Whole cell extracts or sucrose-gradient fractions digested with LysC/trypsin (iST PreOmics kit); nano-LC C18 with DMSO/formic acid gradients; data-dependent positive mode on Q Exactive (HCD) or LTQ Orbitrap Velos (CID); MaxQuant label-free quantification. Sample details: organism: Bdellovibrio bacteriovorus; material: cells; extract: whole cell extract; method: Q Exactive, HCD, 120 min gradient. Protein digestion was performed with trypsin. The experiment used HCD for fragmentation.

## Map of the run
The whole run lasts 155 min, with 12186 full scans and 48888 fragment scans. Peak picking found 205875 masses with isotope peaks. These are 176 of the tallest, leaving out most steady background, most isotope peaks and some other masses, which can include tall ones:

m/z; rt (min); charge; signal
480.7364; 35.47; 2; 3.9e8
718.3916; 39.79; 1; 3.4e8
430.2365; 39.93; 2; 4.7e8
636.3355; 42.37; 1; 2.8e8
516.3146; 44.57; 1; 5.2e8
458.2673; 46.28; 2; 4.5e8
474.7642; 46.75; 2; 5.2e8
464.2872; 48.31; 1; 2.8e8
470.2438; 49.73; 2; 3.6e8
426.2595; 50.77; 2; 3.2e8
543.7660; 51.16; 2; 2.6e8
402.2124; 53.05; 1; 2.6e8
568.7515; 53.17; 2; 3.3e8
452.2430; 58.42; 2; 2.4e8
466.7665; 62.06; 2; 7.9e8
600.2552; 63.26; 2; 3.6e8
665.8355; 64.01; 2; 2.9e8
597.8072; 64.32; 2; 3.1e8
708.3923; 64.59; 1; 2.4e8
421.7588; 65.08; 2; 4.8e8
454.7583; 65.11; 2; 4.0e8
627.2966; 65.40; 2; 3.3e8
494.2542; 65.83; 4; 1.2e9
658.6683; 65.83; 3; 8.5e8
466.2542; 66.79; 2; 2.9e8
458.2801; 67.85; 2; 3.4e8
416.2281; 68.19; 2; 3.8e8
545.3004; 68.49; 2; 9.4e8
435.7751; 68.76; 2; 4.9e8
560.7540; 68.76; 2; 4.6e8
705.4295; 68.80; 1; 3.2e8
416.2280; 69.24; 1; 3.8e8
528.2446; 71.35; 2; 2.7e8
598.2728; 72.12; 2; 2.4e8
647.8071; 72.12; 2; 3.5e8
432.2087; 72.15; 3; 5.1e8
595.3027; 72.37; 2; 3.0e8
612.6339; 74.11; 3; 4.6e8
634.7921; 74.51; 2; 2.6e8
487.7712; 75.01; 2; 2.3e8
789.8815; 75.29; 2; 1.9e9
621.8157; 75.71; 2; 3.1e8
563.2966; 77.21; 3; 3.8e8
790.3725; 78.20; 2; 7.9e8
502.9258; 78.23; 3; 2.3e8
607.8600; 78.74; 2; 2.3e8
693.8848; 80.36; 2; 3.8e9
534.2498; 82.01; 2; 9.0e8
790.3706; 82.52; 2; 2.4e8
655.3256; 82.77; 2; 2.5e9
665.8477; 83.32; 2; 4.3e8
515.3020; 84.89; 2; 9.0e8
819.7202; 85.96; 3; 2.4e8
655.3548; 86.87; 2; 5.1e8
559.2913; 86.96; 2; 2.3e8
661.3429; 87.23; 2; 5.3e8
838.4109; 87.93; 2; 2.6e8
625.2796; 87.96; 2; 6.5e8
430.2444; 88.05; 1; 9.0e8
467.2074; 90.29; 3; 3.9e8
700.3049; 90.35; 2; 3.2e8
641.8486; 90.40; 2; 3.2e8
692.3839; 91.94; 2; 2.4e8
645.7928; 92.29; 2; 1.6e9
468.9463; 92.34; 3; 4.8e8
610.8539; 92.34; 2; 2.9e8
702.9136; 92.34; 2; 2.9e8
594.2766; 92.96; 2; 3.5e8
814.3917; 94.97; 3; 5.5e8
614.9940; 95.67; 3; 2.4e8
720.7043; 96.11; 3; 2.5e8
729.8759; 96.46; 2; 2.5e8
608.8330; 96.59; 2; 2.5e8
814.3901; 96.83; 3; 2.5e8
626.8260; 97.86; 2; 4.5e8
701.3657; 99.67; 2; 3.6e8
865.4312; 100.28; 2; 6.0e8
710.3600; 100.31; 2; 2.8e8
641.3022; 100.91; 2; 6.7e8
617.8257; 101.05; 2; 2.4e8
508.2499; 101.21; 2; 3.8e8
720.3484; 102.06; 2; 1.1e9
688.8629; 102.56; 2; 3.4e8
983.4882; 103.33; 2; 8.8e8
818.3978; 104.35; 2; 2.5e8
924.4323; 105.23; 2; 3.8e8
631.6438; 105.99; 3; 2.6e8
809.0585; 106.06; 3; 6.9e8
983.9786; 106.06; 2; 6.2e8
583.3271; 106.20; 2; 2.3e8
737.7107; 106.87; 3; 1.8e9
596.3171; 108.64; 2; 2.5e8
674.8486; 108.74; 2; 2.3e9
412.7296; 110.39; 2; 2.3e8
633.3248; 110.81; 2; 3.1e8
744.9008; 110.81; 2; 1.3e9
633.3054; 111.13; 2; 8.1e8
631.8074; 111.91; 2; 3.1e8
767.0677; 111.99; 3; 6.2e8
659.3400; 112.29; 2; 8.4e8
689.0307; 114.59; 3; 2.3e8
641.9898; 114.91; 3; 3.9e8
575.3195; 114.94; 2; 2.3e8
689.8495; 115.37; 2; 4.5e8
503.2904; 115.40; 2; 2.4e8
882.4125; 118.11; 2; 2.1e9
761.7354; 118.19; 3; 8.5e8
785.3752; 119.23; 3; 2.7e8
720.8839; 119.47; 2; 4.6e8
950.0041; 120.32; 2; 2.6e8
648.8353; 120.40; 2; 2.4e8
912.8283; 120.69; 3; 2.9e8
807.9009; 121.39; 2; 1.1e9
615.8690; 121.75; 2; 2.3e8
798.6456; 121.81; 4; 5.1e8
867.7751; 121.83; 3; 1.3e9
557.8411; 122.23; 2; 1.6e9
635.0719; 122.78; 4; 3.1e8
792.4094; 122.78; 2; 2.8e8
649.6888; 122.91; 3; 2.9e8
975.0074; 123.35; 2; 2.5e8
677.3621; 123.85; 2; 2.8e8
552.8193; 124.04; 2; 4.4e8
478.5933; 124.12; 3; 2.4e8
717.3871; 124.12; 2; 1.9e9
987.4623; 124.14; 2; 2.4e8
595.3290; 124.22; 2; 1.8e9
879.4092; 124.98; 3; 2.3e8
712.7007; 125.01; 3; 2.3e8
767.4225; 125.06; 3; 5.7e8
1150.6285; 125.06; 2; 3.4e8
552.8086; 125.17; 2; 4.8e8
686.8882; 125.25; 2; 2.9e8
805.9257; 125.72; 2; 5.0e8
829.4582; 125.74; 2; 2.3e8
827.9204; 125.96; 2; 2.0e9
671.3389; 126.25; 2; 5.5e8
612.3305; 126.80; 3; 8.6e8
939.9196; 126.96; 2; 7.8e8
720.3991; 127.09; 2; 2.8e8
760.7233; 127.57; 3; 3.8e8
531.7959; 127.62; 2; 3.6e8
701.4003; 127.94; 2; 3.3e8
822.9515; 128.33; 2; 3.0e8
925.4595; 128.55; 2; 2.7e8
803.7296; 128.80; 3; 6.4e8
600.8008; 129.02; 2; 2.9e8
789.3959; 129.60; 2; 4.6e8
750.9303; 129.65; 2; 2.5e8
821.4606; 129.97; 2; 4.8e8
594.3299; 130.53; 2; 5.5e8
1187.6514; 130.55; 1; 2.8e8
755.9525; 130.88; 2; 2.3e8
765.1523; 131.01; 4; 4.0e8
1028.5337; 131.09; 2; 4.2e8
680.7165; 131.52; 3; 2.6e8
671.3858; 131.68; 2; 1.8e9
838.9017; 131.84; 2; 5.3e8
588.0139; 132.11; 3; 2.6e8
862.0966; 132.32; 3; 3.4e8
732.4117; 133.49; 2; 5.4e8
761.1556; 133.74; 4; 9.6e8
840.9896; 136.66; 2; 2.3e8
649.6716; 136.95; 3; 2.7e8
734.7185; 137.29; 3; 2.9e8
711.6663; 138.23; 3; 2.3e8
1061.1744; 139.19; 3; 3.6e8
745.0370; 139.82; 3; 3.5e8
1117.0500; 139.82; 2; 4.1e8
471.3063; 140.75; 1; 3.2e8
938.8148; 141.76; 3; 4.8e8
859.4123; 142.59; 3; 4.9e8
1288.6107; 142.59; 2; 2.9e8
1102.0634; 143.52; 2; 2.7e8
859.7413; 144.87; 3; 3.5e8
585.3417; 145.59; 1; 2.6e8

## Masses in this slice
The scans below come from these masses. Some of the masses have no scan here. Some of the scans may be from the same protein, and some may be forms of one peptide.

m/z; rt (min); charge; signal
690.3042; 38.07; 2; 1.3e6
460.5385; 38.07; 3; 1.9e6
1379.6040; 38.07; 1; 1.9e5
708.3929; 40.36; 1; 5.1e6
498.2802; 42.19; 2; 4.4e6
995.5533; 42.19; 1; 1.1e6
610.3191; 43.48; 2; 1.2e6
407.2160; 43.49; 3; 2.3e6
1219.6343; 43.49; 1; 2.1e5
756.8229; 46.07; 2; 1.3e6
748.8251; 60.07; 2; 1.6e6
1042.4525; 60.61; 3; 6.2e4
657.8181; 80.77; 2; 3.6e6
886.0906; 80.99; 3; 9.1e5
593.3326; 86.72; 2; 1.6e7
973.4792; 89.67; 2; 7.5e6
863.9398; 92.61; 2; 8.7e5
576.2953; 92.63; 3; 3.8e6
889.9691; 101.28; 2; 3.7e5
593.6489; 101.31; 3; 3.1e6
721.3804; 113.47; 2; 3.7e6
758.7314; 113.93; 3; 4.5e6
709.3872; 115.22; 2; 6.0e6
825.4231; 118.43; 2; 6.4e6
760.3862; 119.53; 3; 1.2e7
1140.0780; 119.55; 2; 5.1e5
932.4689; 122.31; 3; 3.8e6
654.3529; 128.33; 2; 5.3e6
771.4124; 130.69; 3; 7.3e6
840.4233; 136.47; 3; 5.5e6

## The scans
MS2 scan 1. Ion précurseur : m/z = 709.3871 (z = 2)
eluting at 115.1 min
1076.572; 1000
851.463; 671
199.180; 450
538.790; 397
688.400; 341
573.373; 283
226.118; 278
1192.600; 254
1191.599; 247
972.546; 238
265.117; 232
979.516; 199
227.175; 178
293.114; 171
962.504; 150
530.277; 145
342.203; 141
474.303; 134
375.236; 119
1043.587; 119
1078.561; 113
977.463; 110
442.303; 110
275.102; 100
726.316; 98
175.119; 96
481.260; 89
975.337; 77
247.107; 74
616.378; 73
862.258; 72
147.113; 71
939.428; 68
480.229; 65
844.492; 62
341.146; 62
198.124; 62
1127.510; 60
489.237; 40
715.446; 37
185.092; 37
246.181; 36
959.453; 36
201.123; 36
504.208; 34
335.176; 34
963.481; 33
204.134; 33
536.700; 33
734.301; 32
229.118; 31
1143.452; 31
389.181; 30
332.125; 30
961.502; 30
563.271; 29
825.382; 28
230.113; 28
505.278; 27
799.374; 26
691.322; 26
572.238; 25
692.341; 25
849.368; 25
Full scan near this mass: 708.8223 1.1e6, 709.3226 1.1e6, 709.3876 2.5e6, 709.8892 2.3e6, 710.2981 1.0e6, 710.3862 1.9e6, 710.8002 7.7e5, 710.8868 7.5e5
Fragment annotation:
y(1) 175.119
y(3) 375.236
y(4) 474.303
y(5) 573.373
y(6) 688.400
y(7) 851.463
y(8) 979.516
y(9) 1076.572
y(9)(2+) 538.790
y(10) 1191.599
b(2) 227.175
b(3) 342.203
y(8)-H2O 961.502
y(8)-NH3 962.504
y(8)-H2O(2+) 481.260
y(9)-NH3(2+) 530.277
a(2) 199.180
PQ-CO internal 198.124
SL internal 201.123
PQ internal 226.118
LD internal 229.118
DPQ internal 341.146
PQY internal 389.181
DPQY internal 504.208
y(10)+i 1192.600
Match: LLDPQYDVVSLR
Posterior probability: 98%
Looks chimeric with: EYGMNVDEFMGK (2+), giving y(1) 147.113, y(2) 204.134, b(2) 293.114, y(3) 335.176, y(6) 726.316, y(7) 825.382, y(8) 939.428

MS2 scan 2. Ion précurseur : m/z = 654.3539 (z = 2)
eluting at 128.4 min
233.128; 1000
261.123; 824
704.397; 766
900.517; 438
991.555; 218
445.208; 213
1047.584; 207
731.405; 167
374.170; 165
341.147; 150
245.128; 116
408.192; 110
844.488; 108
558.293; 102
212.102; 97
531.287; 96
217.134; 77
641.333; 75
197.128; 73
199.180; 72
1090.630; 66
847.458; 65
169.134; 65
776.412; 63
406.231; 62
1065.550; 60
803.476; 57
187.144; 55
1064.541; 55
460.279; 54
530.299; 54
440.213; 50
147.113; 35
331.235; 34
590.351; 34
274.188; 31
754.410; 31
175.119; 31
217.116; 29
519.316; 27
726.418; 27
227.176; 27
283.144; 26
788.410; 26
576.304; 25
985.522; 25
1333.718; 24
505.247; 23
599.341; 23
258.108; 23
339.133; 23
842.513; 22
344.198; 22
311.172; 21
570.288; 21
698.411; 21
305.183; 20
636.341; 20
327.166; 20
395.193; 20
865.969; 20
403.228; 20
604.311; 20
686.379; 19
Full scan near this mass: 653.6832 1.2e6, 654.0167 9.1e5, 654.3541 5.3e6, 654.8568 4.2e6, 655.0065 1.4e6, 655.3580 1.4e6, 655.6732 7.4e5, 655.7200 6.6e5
Fragment annotation:
y(1) 147.113
y(3) 331.235
y(4) 460.279
y(6) 704.397
y(7) 803.476
y(8) 900.517
y(9) 1047.584
b(2) 261.123
b(3) 408.192
b(4) 505.247
b(5) 604.311
y(6)-H2O 686.379
a(2) 233.128
PV-CO internal 169.134
PV internal 197.128
FP-CO internal 217.134
FP internal 245.128
FPV internal 344.198
PFE internal 374.170
PFEA internal 445.208
PFEAL internal 558.293
PVPFE internal 570.288
PVPFEA internal 641.333
Match: PYFPVPFEALK
Posterior probability: 99%

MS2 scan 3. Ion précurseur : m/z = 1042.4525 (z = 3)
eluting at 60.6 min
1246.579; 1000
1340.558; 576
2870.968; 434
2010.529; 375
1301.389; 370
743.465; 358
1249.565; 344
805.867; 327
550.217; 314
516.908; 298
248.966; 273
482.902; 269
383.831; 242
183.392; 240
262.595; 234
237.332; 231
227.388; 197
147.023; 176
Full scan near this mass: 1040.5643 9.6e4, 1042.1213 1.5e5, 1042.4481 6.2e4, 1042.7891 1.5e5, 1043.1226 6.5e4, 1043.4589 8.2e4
Fragment annotation: nothing assigned
Match: unknown

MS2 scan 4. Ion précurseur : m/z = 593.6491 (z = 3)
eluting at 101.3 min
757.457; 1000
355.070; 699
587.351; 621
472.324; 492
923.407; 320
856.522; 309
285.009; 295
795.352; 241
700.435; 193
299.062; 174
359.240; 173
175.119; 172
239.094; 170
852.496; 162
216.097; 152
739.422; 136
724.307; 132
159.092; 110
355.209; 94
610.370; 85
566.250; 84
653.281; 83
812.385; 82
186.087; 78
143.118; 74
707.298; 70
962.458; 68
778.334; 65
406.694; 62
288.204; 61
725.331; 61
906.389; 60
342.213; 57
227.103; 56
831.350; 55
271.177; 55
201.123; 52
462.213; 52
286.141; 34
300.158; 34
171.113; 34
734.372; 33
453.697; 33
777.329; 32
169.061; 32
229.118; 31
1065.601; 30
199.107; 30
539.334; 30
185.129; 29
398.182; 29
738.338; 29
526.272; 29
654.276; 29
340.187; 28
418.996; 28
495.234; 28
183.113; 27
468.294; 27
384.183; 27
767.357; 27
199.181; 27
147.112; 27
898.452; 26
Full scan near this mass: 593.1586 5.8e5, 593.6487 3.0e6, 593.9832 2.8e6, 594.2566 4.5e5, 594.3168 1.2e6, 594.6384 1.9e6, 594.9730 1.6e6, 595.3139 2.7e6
Fragment annotation:
y(1) 175.119
y(2) 288.204
y(3) 359.240
y(4) 472.324
y(5) 587.351
y(6) 700.435
y(7) 757.457
y(8) 856.522
b(2) 186.087
b(5) 566.250
b(6) 653.281
b(7) 724.307
b(8) 795.352
b(8)(2+) 398.182
b(9) 923.407
b(9)(2+) 462.213
y(2)-NH3 271.177
y(3)-NH3 342.213
b(2)-NH3 169.061
b(7)-NH3 707.298
b(8)-NH3 778.334
b(9)-NH3 906.389
b(9)-NH3(2+) 453.697
a(8) 767.357
GL-CO internal 143.118
GL internal 171.113
IA internal 185.129
LD-CO internal 201.123
LD internal 229.118
GLD internal 286.141
DIA internal 300.158
W immonium 159.092
Match: ANWGHSAAQVGLDIAIR
Posterior probability: 95%

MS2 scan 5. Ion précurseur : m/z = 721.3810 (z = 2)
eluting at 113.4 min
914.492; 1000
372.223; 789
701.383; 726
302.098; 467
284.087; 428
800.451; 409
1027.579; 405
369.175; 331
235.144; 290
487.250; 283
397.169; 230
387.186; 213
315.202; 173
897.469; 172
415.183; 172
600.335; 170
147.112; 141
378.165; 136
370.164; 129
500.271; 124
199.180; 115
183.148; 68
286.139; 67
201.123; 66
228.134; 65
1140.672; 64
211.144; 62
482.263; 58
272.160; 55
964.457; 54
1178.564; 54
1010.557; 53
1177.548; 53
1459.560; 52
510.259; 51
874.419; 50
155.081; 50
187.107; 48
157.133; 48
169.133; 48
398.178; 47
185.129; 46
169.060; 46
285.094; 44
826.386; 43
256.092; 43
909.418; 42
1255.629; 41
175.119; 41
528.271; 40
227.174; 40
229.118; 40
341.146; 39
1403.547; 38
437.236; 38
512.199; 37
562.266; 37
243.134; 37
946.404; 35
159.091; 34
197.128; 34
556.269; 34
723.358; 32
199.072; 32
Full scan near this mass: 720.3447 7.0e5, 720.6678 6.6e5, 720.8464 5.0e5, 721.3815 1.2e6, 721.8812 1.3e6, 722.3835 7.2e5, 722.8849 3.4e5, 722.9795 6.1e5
Fragment annotation:
y(1) 147.112
y(3) 315.202
y(4) 372.223
y(5) 487.250
y(6) 600.335
y(7) 701.383
y(8) 800.451
y(9) 914.492
y(10) 1027.579
y(11) 1140.672
b(3) 302.098
b(4) 415.183
b(5) 528.271
y(2)-NH3 201.123
y(9)-NH3 897.469
y(10)-NH3 1010.557
b(2)-H2O 169.060
b(3)-H2O 284.087
b(4)-H2O 397.169
b(5)-H2O 510.259
a(4) 387.186
a(5) 500.271
GP internal 155.081
LL-CO internal 199.180
LL internal 227.174
LN internal 228.134
DL internal 229.118
GDL internal 286.139
DGPA internal 341.146
Match: EGDLLNVTLDGPAK
Posterior probability: 99%

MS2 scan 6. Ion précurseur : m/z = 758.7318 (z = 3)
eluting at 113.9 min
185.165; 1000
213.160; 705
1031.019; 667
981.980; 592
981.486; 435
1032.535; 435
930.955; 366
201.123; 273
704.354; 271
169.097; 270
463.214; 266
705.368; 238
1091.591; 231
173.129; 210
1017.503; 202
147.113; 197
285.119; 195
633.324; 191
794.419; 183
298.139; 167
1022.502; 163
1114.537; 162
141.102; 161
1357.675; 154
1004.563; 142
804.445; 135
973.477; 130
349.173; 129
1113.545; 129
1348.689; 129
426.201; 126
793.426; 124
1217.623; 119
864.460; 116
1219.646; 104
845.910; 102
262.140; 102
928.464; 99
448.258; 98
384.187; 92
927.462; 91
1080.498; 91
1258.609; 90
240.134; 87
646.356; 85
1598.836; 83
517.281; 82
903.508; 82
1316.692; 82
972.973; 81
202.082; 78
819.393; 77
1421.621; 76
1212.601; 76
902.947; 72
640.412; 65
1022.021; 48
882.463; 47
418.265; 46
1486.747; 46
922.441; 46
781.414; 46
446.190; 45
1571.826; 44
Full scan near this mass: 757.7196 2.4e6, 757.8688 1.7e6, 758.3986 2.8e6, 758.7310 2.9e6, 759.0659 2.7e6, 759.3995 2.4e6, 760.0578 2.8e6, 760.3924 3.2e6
Fragment annotation:
y(1) 147.113
y(2) 262.140
y(3) 349.173
y(4) 463.214
y(6) 633.324
y(7) 704.354
y(8) 819.393
y(10) 1080.498
y(13) 1421.621
y(15)(2+) 845.910
y(17)(2+) 930.955
y(18)(2+) 981.486
y(19)(2+) 1031.019
b(2) 213.160
y(4)-NH3 446.190
y(17)-NH3(2+) 922.441
y(18)-NH3(2+) 972.973
y(19)-H2O(2+) 1022.021
y(19)-NH3(2+) 1022.502
a(2) 185.165
VT-CO internal 173.129
VT internal 201.123
NS internal 202.082
y(18)-NH3(2+)+i 973.477
y(18)(2+)+i 981.980
Match: VIVTGLIRPEDFNDAGINSDK at M+1
Posterior probability: 99%

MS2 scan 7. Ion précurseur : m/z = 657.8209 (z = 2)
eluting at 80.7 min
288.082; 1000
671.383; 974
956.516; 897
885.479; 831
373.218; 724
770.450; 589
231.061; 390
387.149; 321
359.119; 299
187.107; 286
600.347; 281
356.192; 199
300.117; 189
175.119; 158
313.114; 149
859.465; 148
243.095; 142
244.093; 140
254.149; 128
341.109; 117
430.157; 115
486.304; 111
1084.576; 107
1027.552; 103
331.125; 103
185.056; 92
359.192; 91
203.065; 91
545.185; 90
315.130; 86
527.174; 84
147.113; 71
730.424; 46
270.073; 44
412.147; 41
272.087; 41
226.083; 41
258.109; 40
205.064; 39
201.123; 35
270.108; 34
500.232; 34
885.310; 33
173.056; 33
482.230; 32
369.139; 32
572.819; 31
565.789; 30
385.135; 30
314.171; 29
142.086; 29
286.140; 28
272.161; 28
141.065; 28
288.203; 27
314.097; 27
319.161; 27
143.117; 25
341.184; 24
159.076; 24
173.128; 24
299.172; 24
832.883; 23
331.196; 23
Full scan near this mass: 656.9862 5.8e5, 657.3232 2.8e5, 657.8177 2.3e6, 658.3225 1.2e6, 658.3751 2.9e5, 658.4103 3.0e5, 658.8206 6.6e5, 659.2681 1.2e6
Fragment annotation:
y(1) 175.119
y(3) 373.218
y(4) 486.304
y(5) 600.347
y(6) 671.383
y(7) 770.450
y(8) 885.479
y(9) 956.516
y(10) 1027.552
y(11) 1084.576
b(2) 231.061
b(3) 288.082
b(4) 359.119
b(5) 430.157
b(6) 545.185
y(3)-NH3 356.192
b(3)-H2O 270.073
b(4)-H2O 341.109
b(5)-H2O 412.147
b(6)-H2O 527.174
a(2) 203.065
a(4) 331.125
DG internal 173.056
DGA internal 244.093
AAD internal 258.109
ADV internal 286.140
ANI internal 299.172
DGAA internal 315.130
Match: DDGAADVANIPTR
Posterior probability: 99%

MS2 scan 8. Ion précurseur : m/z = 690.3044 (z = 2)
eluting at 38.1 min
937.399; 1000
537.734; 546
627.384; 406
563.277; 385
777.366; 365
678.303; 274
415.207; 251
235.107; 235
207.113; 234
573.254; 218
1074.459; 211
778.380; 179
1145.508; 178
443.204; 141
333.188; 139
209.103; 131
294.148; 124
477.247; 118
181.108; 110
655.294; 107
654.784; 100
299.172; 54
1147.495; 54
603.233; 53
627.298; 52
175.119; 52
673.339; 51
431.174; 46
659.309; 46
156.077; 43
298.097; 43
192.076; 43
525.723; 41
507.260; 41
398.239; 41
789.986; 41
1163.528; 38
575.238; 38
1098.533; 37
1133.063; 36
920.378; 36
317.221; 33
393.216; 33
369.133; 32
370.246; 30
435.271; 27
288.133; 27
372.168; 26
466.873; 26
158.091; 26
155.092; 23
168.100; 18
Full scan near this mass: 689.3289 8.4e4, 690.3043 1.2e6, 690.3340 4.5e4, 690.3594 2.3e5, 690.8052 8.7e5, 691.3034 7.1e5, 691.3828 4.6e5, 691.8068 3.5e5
Fragment annotation:
y(1) 175.119
y(3) 333.188
y(5) 563.277
y(6) 678.303
y(7) 777.366
y(8) 937.399
y(9) 1074.459
y(9)(2+) 537.734
y(10) 1145.508
y(10)(2+) 573.254
y(11)(2+) 654.784
b(2) 235.107
b(4) 443.204
b(5) 603.233
y(1)-NH3 158.091
y(8)-NH3 920.378
b(3)-H2O 288.133
a(2) 207.113
a(4) 415.207
a(5) 575.238
AH-CO internal 181.108
AH internal 209.103
HC[+57.0215] internal 298.097
AHC[+57.0215] internal 369.133
YAH internal 372.168
Match: AYAHC[+57.0215]VDTEGTR
Posterior probability: 99%

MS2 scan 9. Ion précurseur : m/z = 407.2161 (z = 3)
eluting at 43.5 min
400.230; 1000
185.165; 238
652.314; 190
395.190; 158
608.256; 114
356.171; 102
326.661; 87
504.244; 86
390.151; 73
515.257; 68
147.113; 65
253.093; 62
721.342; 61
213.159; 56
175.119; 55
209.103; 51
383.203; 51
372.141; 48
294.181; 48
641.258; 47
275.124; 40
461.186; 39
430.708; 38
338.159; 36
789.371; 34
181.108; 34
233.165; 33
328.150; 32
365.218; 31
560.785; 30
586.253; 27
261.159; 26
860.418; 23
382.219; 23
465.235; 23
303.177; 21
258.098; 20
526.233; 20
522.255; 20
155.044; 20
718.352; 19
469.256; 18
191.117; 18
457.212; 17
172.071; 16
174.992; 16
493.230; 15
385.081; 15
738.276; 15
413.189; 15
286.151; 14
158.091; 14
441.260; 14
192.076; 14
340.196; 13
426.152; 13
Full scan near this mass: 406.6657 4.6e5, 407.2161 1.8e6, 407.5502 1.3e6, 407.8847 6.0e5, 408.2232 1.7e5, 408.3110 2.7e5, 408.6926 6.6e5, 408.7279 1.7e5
Fragment annotation:
y(1) 175.119
y(3) 303.177
y(4) 400.230
y(5) 515.257
y(6) 652.314
y(6)(2+) 326.661
y(7) 789.371
y(7)(2+) 395.190
y(8) 860.418
y(8)(2+) 430.708
y(9)(2+) 504.244
y(10)(2+) 560.785
b(2) 213.159
y(1)-NH3 158.091
y(3)-NH3 286.151
y(4)-H2O 382.219
y(4)-NH3 383.203
a(2) 185.165
AH-CO internal 181.108
AH internal 209.103
LF-CO internal 233.165
HD internal 253.093
LF internal 261.159
HH internal 275.124
FAH internal 356.171
HHD internal 390.151
AHHD internal 461.186
LFAH internal 469.256
FAHH internal 493.230
Match: VLFAHHDPGAR
Posterior probability: 99%

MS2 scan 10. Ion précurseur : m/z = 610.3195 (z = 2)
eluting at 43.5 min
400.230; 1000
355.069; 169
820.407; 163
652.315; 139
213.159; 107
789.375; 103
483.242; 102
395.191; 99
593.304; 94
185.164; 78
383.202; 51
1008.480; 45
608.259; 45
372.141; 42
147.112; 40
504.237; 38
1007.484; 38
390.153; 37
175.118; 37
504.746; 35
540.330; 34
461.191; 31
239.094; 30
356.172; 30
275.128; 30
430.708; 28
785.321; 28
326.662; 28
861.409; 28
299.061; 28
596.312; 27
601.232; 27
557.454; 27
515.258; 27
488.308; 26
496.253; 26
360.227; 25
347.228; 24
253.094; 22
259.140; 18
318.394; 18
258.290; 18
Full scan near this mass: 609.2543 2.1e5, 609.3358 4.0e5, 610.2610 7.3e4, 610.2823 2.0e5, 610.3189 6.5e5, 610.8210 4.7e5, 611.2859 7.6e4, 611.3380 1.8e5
Same neutral mass as scan 9, in a different charge state and at about the same time. Recurring here: scan 9's y(4), y(5), y(6), y(6)(2+), y(7), y(7)(2+), y(8)(2+) and y(9)(2+).
Fragment annotation:
y(1) 175.118
y(4) 400.230
y(5) 515.258
y(6) 652.315
y(6)(2+) 326.662
y(7) 789.375
y(7)(2+) 395.191
y(8)(2+) 430.708
y(9) 1007.484
y(9)(2+) 504.237
b(2) 213.159
b(3) 360.227
b(7) 820.407
y(4)-NH3 383.202
a(2) 185.164
HD internal 253.094
FAH internal 356.172
HHD internal 390.153
AHHD internal 461.191
y(9)+i 1008.480
Match: VLFAHHDPGAR
Posterior probability: 99%

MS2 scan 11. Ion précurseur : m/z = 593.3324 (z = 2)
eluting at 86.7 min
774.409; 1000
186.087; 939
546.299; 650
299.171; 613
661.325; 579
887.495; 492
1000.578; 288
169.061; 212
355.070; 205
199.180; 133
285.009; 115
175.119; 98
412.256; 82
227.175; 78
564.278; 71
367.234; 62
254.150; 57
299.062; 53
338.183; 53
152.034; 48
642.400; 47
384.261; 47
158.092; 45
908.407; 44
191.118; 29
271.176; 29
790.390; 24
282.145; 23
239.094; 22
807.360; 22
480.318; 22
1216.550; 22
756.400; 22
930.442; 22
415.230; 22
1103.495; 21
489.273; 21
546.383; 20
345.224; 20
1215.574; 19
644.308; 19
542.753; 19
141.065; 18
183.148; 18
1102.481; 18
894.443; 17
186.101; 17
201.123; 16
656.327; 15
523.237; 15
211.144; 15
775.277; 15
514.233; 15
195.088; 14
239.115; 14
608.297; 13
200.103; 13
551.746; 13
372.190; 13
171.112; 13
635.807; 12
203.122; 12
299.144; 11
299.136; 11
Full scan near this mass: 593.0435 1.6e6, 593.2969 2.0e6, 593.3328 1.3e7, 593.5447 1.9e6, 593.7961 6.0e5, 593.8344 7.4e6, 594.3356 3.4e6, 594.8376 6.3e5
Fragment annotation:
y(1) 175.119
y(3) 345.224
y(5) 489.273
y(6) 546.299
y(7) 661.325
y(8) 774.409
y(9) 887.495
y(10) 1000.578
b(2) 186.087
b(3) 299.171
b(4) 412.256
y(4)-NH3 415.230
y(8)-H2O 756.400
b(2)-NH3 169.061
b(3)-NH3 282.145
a(2) 158.092
a(3) 271.176
a(4) 384.261
GI internal 171.112
LI-CO internal 199.180
LI internal 227.175
Match: GQLILDGGSGIR
Posterior probability: 99%

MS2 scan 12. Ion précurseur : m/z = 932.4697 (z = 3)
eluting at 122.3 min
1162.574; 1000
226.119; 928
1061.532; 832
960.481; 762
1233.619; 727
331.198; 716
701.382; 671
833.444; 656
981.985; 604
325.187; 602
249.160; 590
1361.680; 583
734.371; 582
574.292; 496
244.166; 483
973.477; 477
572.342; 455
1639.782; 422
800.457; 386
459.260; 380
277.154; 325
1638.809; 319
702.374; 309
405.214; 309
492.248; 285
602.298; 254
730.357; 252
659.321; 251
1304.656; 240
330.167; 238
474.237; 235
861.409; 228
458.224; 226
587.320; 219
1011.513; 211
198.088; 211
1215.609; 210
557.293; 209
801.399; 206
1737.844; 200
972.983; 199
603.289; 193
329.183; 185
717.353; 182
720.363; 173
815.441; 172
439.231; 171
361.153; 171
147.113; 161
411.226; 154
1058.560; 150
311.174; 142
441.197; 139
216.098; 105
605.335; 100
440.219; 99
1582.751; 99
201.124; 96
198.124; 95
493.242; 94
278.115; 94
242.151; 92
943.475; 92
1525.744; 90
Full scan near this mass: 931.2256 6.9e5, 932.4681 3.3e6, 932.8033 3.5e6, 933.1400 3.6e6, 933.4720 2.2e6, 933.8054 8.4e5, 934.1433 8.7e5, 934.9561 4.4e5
Fragment annotation:
y(1) 147.113
y(2) 244.166
y(3) 331.198
y(4) 459.260
y(5) 572.342
y(6) 701.382
y(7) 800.457
y(8) 960.481
y(9) 1061.532
y(10) 1162.574
y(11) 1233.619
y(12) 1304.656
y(13) 1361.680
y(16) 1638.809
y(17) 1737.844
y(19)(2+) 981.985
b(2) 277.154
b(3) 405.214
b(4) 492.248
b(5) 605.335
b(6) 734.371
b(7) 833.444
b(9) 1058.560
y(11)-H2O 1215.609
y(19)-H2O(2+) 972.983
y(19)-NH3(2+) 973.477
b(4)-H2O 474.237
b(5)-H2O 587.320
b(6)-NH3 717.353
b(7)-H2O 815.441
a(2) 249.160
QS-H2O internal 198.088
PQ-CO internal 198.124
SL internal 201.124
QS internal 216.098
PQ internal 226.119
IQ internal 242.151
GGY internal 278.115
IQS-H2O internal 311.174
VPQ internal 325.187
IQS internal 329.183
SLE internal 330.167
TC[+57.0215]V internal 361.153
PQVGG internal 439.231
QSLE internal 458.224
PQVGGY internal 602.298
Match: YIQSLEVPQVGGYGAATTC[+57.0215]VEIQSPK
Posterior probability: 99%

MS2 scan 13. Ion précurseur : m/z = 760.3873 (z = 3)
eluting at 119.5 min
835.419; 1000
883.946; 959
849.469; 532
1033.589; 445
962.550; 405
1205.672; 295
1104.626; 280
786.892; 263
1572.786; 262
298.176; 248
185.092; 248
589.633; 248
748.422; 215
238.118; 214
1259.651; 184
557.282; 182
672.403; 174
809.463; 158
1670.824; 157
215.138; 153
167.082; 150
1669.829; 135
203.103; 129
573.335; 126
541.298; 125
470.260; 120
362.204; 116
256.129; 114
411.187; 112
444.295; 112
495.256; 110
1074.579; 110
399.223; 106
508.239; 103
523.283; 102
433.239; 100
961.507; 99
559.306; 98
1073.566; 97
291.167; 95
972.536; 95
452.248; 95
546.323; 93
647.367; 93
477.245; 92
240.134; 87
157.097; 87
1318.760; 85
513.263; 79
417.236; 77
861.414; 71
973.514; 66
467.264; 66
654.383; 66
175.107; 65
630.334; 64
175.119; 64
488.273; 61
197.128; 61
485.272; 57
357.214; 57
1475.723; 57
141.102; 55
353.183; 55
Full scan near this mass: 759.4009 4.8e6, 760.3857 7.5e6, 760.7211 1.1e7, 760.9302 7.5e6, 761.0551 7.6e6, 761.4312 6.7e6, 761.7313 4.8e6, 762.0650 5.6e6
Fragment annotation:
y(1) 175.119
y(4) 444.295
y(5) 573.335
y(6) 672.403
y(7) 809.463
y(8) 972.536
y(9) 1073.566
y(10) 1259.651
y(10)(2+) 630.334
y(12) 1475.723
y(13) 1572.786
y(13)(2+) 786.892
y(14) 1669.829
y(14)(2+) 835.419
y(15)(2+) 883.946
b(6) 513.263
b(3)-H2O 240.134
b(6)-H2O 495.256
a(6) 485.272
PSA-H2O internal 238.118
PSA internal 256.129
SLP internal 298.176
PSAP internal 353.183
EGVL internal 399.223
PPTD internal 411.187
PPPTD internal 508.239
y(14)+i 1670.824
Match: GSLPSAPPPTDWTYHVEGVLR
Posterior probability: 99%

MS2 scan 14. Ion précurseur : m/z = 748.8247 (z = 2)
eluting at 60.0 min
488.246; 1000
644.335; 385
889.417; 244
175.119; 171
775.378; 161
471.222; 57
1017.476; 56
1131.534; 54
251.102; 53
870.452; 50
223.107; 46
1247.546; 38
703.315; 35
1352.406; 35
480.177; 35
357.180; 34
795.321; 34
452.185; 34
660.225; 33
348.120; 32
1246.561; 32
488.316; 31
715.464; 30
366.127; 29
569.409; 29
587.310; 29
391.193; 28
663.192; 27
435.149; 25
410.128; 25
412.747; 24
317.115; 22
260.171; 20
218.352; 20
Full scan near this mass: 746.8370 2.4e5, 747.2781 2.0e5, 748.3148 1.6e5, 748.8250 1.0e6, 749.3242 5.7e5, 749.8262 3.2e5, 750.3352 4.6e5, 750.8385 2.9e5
Fragment annotation:
y(1) 175.119
y(3) 391.193
y(4) 488.246
y(5) 587.310
y(6) 644.335
y(7) 775.378
y(8) 889.417
y(9) 1017.476
y(10) 1131.534
y(11) 1246.561
b(2) 251.102
b(3) 366.127
b(4) 480.177
y(4)-NH3 471.222
b(3)-H2O 348.120
a(2) 223.107
Match: YSDNQNMGVPTDR
Posterior probability: 99%

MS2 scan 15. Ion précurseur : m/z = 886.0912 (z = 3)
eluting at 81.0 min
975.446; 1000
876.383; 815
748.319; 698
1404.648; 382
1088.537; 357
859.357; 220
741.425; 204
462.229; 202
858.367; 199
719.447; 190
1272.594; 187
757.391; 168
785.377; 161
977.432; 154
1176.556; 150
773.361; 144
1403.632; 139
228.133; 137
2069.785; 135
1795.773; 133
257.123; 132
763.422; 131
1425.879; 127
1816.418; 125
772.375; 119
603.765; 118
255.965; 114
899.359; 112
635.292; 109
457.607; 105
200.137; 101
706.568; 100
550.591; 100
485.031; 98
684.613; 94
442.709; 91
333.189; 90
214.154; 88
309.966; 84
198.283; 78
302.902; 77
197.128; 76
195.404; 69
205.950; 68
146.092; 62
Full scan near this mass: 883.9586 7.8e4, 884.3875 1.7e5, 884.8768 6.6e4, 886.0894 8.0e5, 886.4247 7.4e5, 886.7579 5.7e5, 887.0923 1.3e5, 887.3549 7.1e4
Fragment annotation:
y(3) 333.189
y(4) 462.229
y(7) 748.319
y(8) 876.383
y(9) 975.446
y(10) 1088.537
y(13) 1403.632
y(8)-H2O 858.367
y(8)-NH3 859.357
y(12)-NH3 1272.594
a(2) 214.154
LN-CO internal 200.137
LN internal 228.133
QQ internal 257.123
Match: QLEEQQQQQLNNSLVQNGDEASR
Posterior probability: 90%

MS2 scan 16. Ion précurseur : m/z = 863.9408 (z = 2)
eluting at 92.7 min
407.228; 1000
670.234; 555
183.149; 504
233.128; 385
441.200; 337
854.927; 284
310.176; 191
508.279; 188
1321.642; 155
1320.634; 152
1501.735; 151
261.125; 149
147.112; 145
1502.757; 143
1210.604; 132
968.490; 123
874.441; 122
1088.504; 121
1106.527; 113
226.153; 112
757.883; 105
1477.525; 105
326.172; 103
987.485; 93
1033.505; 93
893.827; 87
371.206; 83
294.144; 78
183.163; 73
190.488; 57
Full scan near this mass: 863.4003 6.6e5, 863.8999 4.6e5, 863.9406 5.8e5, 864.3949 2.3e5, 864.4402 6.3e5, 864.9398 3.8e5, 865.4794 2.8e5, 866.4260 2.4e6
Fragment annotation:
y(1) 147.112
y(2) 310.176
y(3) 407.228
y(4) 508.279
y(8) 968.490
y(10) 1210.604
y(12) 1501.735
b(2) 226.153
b(7) 874.441
b(9) 1106.527
b(11) 1320.634
y(11)-NH3 1321.642
b(3)-H2O 371.206
b(9)-H2O 1088.504
prec-H2O(2+) 854.927
PY-CO internal 233.128
PY internal 261.125
Match: KPYQLEDMTITPYK
Posterior probability: 99%

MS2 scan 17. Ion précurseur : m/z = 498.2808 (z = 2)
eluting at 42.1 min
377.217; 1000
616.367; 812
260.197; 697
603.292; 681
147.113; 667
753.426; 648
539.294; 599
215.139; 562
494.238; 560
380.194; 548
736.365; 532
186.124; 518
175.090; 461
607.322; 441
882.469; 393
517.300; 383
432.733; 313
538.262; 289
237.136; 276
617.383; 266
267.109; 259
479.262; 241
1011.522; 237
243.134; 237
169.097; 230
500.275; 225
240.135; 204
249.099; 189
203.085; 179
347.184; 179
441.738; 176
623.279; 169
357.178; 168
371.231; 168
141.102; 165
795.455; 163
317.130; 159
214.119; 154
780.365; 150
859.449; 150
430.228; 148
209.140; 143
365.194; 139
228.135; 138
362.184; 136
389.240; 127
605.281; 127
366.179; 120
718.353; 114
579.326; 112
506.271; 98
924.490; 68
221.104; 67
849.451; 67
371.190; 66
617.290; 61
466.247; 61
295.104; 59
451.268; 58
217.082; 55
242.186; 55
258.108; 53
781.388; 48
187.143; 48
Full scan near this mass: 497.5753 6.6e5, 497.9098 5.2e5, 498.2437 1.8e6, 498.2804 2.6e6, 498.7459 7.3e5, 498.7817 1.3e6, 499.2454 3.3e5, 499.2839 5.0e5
Fragment annotation:
y(1) 147.113
y(2) 260.197
y(3) 389.240
y(4) 517.300
y(5) 616.367
y(6) 753.426
y(6)(2+) 377.217
y(7) 882.469
y(7)(2+) 441.738
b(2) 243.134
b(3) 380.194
b(4) 479.262
b(4)(2+) 240.135
b(5) 607.322
b(6) 736.365
b(7) 849.451
y(2)-H2O 242.186
y(3)-H2O 371.231
y(4)-NH3 500.275
y(7)-H2O(2+) 432.733
b(3)-H2O 362.184
b(6)-H2O 718.353
a(2) 215.139
a(4) 451.268
a(5) 579.326
HV-CO internal 209.140
VQ internal 228.135
HV internal 237.136
EH-H2O internal 249.099
QE internal 258.108
EH internal 267.109
VQE internal 357.178
HVQ internal 365.194
EHV internal 366.179
EHVQ internal 494.238
Match: IEHVQELK
Posterior probability: 99%

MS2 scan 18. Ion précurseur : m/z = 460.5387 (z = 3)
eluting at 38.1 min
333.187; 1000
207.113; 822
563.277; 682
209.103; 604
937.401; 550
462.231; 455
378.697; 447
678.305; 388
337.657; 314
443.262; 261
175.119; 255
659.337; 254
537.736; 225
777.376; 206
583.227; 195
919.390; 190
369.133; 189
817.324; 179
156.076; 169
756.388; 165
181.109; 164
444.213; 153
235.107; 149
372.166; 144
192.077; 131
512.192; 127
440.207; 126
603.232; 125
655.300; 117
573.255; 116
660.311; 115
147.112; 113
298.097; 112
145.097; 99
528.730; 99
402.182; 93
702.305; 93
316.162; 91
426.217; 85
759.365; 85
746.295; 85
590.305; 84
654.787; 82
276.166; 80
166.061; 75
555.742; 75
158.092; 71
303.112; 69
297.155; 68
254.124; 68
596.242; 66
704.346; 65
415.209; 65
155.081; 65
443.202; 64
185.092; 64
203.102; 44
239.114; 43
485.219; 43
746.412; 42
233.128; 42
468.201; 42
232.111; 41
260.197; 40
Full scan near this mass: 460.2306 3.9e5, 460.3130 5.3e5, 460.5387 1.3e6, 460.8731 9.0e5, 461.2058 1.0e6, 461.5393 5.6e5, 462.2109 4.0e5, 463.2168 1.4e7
The same neutral mass as scan 8, at another charge and at about the same time. The peaks in common include scan 8's y(3), y(5), y(6), y(7), y(8), y(9)(2+), y(10)(2+) and y(11)(2+).
Fragment annotation:
y(1) 175.119
y(2) 276.166
y(3) 333.187
y(4) 462.231
y(5) 563.277
y(6) 678.305
y(7) 777.376
y(8) 937.401
y(9)(2+) 537.736
y(10)(2+) 573.255
y(11)(2+) 654.787
b(2) 235.107
b(4) 443.202
b(5) 603.232
b(6) 702.305
b(7) 817.324
y(1)-NH3 158.092
y(3)-NH3 316.162
y(4)-H2O 444.213
y(7)-H2O 759.365
y(8)-H2O 919.390
y(9)-H2O(2+) 528.730
a(2) 207.113
a(4) 415.209
AH-CO internal 181.109
AH internal 209.103
HC[+57.0215] internal 298.097
AHC[+57.0215] internal 369.133
YAH internal 372.166
AHC[+57.0215]V internal 468.201
HC[+57.0215]VD internal 512.192
Match: AYAHC[+57.0215]VDTEGTR
Posterior probability: 99%

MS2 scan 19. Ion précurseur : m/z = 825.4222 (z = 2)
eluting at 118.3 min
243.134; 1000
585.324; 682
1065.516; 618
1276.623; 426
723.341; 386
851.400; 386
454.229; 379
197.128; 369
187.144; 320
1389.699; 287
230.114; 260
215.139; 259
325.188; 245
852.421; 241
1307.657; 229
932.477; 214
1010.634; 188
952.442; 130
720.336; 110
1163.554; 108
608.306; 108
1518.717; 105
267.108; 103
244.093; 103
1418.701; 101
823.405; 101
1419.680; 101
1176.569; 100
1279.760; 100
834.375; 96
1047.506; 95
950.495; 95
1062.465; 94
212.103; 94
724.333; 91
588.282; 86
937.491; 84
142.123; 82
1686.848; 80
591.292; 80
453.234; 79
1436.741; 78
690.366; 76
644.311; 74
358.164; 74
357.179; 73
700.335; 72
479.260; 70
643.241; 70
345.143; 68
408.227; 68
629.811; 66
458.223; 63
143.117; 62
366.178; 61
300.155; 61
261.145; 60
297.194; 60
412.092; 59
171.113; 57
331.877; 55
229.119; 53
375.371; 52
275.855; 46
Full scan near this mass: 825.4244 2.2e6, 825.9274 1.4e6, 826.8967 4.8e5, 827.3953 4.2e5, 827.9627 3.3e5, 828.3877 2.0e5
Fragment annotation:
y(2) 261.145
y(6) 585.324
y(9) 950.495
y(12) 1307.657
b(2) 215.139
b(4) 458.223
b(9) 1065.516
b(12) 1276.623
b(13) 1389.699
b(14) 1518.717
y(2)-H2O 243.134
y(9)-H2O 932.477
y(13)-NH3 1418.701
b(2)-H2O 197.128
b(3)-H2O 325.188
b(9)-H2O 1047.506
b(12)-H2O(2+) 629.811
a(2) 187.144
GL-CO internal 143.117
GL internal 171.113
PGG internal 212.103
TQ internal 230.114
QD internal 244.093
HE internal 267.108
GLE internal 300.155
TQD internal 345.143
GGLE internal 357.179
VHE internal 366.178
PGGLE internal 454.229
ELVH internal 479.260
Match: ITQDELVHEPGGLEL
Posterior probability: 99%

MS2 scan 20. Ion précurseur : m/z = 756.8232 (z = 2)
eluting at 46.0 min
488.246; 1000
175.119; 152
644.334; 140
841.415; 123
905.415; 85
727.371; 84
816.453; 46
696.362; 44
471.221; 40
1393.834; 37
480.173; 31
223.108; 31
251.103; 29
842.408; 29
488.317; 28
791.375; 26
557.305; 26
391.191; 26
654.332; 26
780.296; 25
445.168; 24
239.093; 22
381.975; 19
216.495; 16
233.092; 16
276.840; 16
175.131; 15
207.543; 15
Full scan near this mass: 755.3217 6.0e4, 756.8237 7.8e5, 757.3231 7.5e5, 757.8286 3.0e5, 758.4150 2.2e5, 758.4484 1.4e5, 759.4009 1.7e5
Compared with scan 14, the neutral mass is about 16.00 Da heavier. The peaks in common include scan 14's b(2), b(4), y(1), y(3), y(4) and y(6). Shifted by that mass: scan 14's y(7) to 791.375, y(8) to 905.415.
Fragment annotation:
y(1) 175.119
y(3) 391.191
y(4) 488.246
y(6) 644.334
y(7) 791.375
y(8) 905.415
b(2) 251.103
b(4) 480.173
y(4)-NH3 471.221
y(7)-CH4SO 727.371
y(8)-CH4SO 841.415
b(2)-H2O 233.092
a(2) 223.108
SDNQ internal 445.168
Match: YSDNQNM[+15.9949]GVPTDR
Posterior probability: 99%

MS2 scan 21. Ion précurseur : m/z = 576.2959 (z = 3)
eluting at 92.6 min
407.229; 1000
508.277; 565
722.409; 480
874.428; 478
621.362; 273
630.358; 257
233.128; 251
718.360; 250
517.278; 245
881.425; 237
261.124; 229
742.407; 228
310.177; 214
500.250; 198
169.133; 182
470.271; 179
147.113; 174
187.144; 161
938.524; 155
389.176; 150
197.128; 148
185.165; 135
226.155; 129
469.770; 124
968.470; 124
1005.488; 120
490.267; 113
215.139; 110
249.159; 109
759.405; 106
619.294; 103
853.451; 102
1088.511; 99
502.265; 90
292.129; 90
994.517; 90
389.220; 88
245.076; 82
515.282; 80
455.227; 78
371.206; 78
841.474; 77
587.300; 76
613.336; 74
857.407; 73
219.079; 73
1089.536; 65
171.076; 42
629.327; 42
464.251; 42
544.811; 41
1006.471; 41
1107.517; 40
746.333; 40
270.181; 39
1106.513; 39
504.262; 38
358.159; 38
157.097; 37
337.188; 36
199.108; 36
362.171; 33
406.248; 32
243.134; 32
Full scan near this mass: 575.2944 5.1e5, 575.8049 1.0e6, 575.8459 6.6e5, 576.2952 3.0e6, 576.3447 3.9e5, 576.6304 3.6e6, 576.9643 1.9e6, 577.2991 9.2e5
Same neutral mass as scan 16, in a different charge state and at about the same time. Shared peaks include scan 16's b(2), b(7), b(9), y(1), y(2), y(3), y(4) and y(8).
Fragment annotation:
y(1) 147.113
y(2) 310.177
y(3) 407.229
y(4) 508.277
y(5) 621.362
y(6) 722.409
y(7) 853.451
y(8) 968.470
b(2) 226.155
b(3) 389.220
b(4) 517.278
b(5) 630.358
b(6) 759.405
b(7) 874.428
b(9) 1106.513
y(4)-H2O 490.267
b(3)-H2O 371.206
b(4)-NH3 500.250
b(5)-NH3 613.336
b(7)-NH3 857.407
b(9)-H2O 1088.511
TI-CO internal 187.144
TI-H2O internal 197.128
TP internal 199.108
TI internal 215.139
PY-CO internal 233.128
LE internal 243.134
ED internal 245.076
PY internal 261.124
YQ internal 292.129
LED internal 358.159
TPY internal 362.171
PYQL internal 502.265
PYQLED internal 746.333
b(9)+i 1107.517
Match: KPYQLEDMTITPYK
Posterior probability: 99%
Looks chimeric with: GVIYVDEIDK (2+), giving b(2) 157.097, b(3) 270.181, y(5) 619.294, y(6) 718.360, y(7) 881.425, y(8) 994.517

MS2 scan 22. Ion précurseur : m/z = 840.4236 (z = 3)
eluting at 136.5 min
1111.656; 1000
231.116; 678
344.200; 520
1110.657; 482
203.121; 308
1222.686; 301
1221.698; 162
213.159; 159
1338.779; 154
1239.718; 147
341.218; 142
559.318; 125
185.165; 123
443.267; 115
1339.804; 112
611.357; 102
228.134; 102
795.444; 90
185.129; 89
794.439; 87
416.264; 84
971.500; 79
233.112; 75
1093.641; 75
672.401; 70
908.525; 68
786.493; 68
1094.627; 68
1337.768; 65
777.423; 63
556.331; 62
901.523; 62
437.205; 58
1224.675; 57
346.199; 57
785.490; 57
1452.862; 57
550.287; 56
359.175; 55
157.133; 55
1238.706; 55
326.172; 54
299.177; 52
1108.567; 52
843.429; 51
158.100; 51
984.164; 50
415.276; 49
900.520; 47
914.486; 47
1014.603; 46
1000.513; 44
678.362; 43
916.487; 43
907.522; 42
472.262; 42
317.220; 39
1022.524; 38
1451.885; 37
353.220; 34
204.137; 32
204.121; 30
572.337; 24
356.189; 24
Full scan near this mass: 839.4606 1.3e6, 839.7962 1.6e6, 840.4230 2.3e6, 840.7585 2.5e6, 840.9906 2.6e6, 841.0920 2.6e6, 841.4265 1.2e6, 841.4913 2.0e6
Fragment annotation: nothing assigned
Match: no reliable match
Seems to contain ions of: MVIVQPLDLLNQIGK (2+), giving b(2) 231.116, y(3) 317.220, b(3) 344.200, b(4) 443.267, y(5) 559.318, y(6) 672.401, y(7) 785.490, y(8) 900.520, y(10) 1110.657, y(11) 1238.706

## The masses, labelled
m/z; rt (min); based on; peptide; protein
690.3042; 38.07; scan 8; AYAHC[+57.0215]VDTEGTR; Metallo-beta-lactamase superfamily protein (Q6MI25)
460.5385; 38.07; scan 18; AYAHC[+57.0215]VDTEGTR; Metallo-beta-lactamase superfamily protein (Q6MI25)
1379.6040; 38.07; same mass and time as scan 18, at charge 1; AYAHC[+57.0215]VDTEGTR; Metallo-beta-lactamase superfamily protein (Q6MI25)
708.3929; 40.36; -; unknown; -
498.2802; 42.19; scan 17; IEHVQELK; Metallo-beta-lactamase superfamily protein (Q6MI25)
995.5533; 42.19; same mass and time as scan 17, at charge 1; IEHVQELK; Metallo-beta-lactamase superfamily protein (Q6MI25)
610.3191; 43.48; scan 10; VLFAHHDPGAR; Metallo-beta-lactamase superfamily protein (Q6MI25)
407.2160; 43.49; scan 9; VLFAHHDPGAR; Metallo-beta-lactamase superfamily protein (Q6MI25)
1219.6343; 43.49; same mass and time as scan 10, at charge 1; VLFAHHDPGAR; Metallo-beta-lactamase superfamily protein (Q6MI25)
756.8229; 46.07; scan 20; YSDNQNM[+15.9949]GVPTDR; flgH
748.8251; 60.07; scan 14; YSDNQNMGVPTDR; flgH
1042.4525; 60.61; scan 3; unknown; -
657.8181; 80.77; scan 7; DDGAADVANIPTR; flgH
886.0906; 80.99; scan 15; QLEEQQQQQLNNSLVQNGDEASR; flgH
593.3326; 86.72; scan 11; GQLILDGGSGIR; Metallo-beta-lactamase superfamily protein (Q6MI25)
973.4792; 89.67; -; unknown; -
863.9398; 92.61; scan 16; KPYQLEDMTITPYK; Metallo-beta-lactamase superfamily protein (Q6MI25)
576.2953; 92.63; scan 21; KPYQLEDMTITPYK; Metallo-beta-lactamase superfamily protein (Q6MI25)
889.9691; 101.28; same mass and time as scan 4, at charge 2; ANWGHSAAQVGLDIAIR; Metallo-beta-lactamase superfamily protein (Q6MI25)
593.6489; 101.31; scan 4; ANWGHSAAQVGLDIAIR; Metallo-beta-lactamase superfamily protein (Q6MI25)
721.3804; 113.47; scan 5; EGDLLNVTLDGPAK; flgH
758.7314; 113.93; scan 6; VIVTGLIRPEDFNDAGINSDK at M+1; flgH
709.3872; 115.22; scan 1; LLDPQYDVVSLR; flgH
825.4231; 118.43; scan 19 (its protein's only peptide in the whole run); ITQDELVHEPGGLEL; Uncharacterized protein (Q6MKE0) (rests on one peptide)
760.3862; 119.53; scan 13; GSLPSAPPPTDWTYHVEGVLR; Metallo-beta-lactamase superfamily protein (Q6MI25)
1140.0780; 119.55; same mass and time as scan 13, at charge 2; GSLPSAPPPTDWTYHVEGVLR; Metallo-beta-lactamase superfamily protein (Q6MI25)
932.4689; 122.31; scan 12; YIQSLEVPQVGGYGAATTC[+57.0215]VEIQSPK; Metallo-beta-lactamase superfamily protein (Q6MI25)
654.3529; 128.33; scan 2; PYFPVPFEALK; Metallo-beta-lactamase superfamily protein (Q6MI25)
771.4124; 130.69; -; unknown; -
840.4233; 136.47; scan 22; unknown; -

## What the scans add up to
- Scans 1, 5, 6, 7, 14, 15 and 20: 6 peptides of Flagellar L-ring protein (flgH, Q6MQD8). These scans cover residues 48-60, 102-115, 131-153, 173-185 and 212-244 of its 250 residues.
- Scans 2, 4, 8, 9, 10, 11, 12, 13, 16, 17, 18 and 21: 9 peptides of Metallo-beta-lactamase superfamily protein (Bd3353, Q6MI25). These scans cover residues 12-32, 48-85, 151-161, 173-186, 204-215, 249-265 and 271-289 of its 326 residues.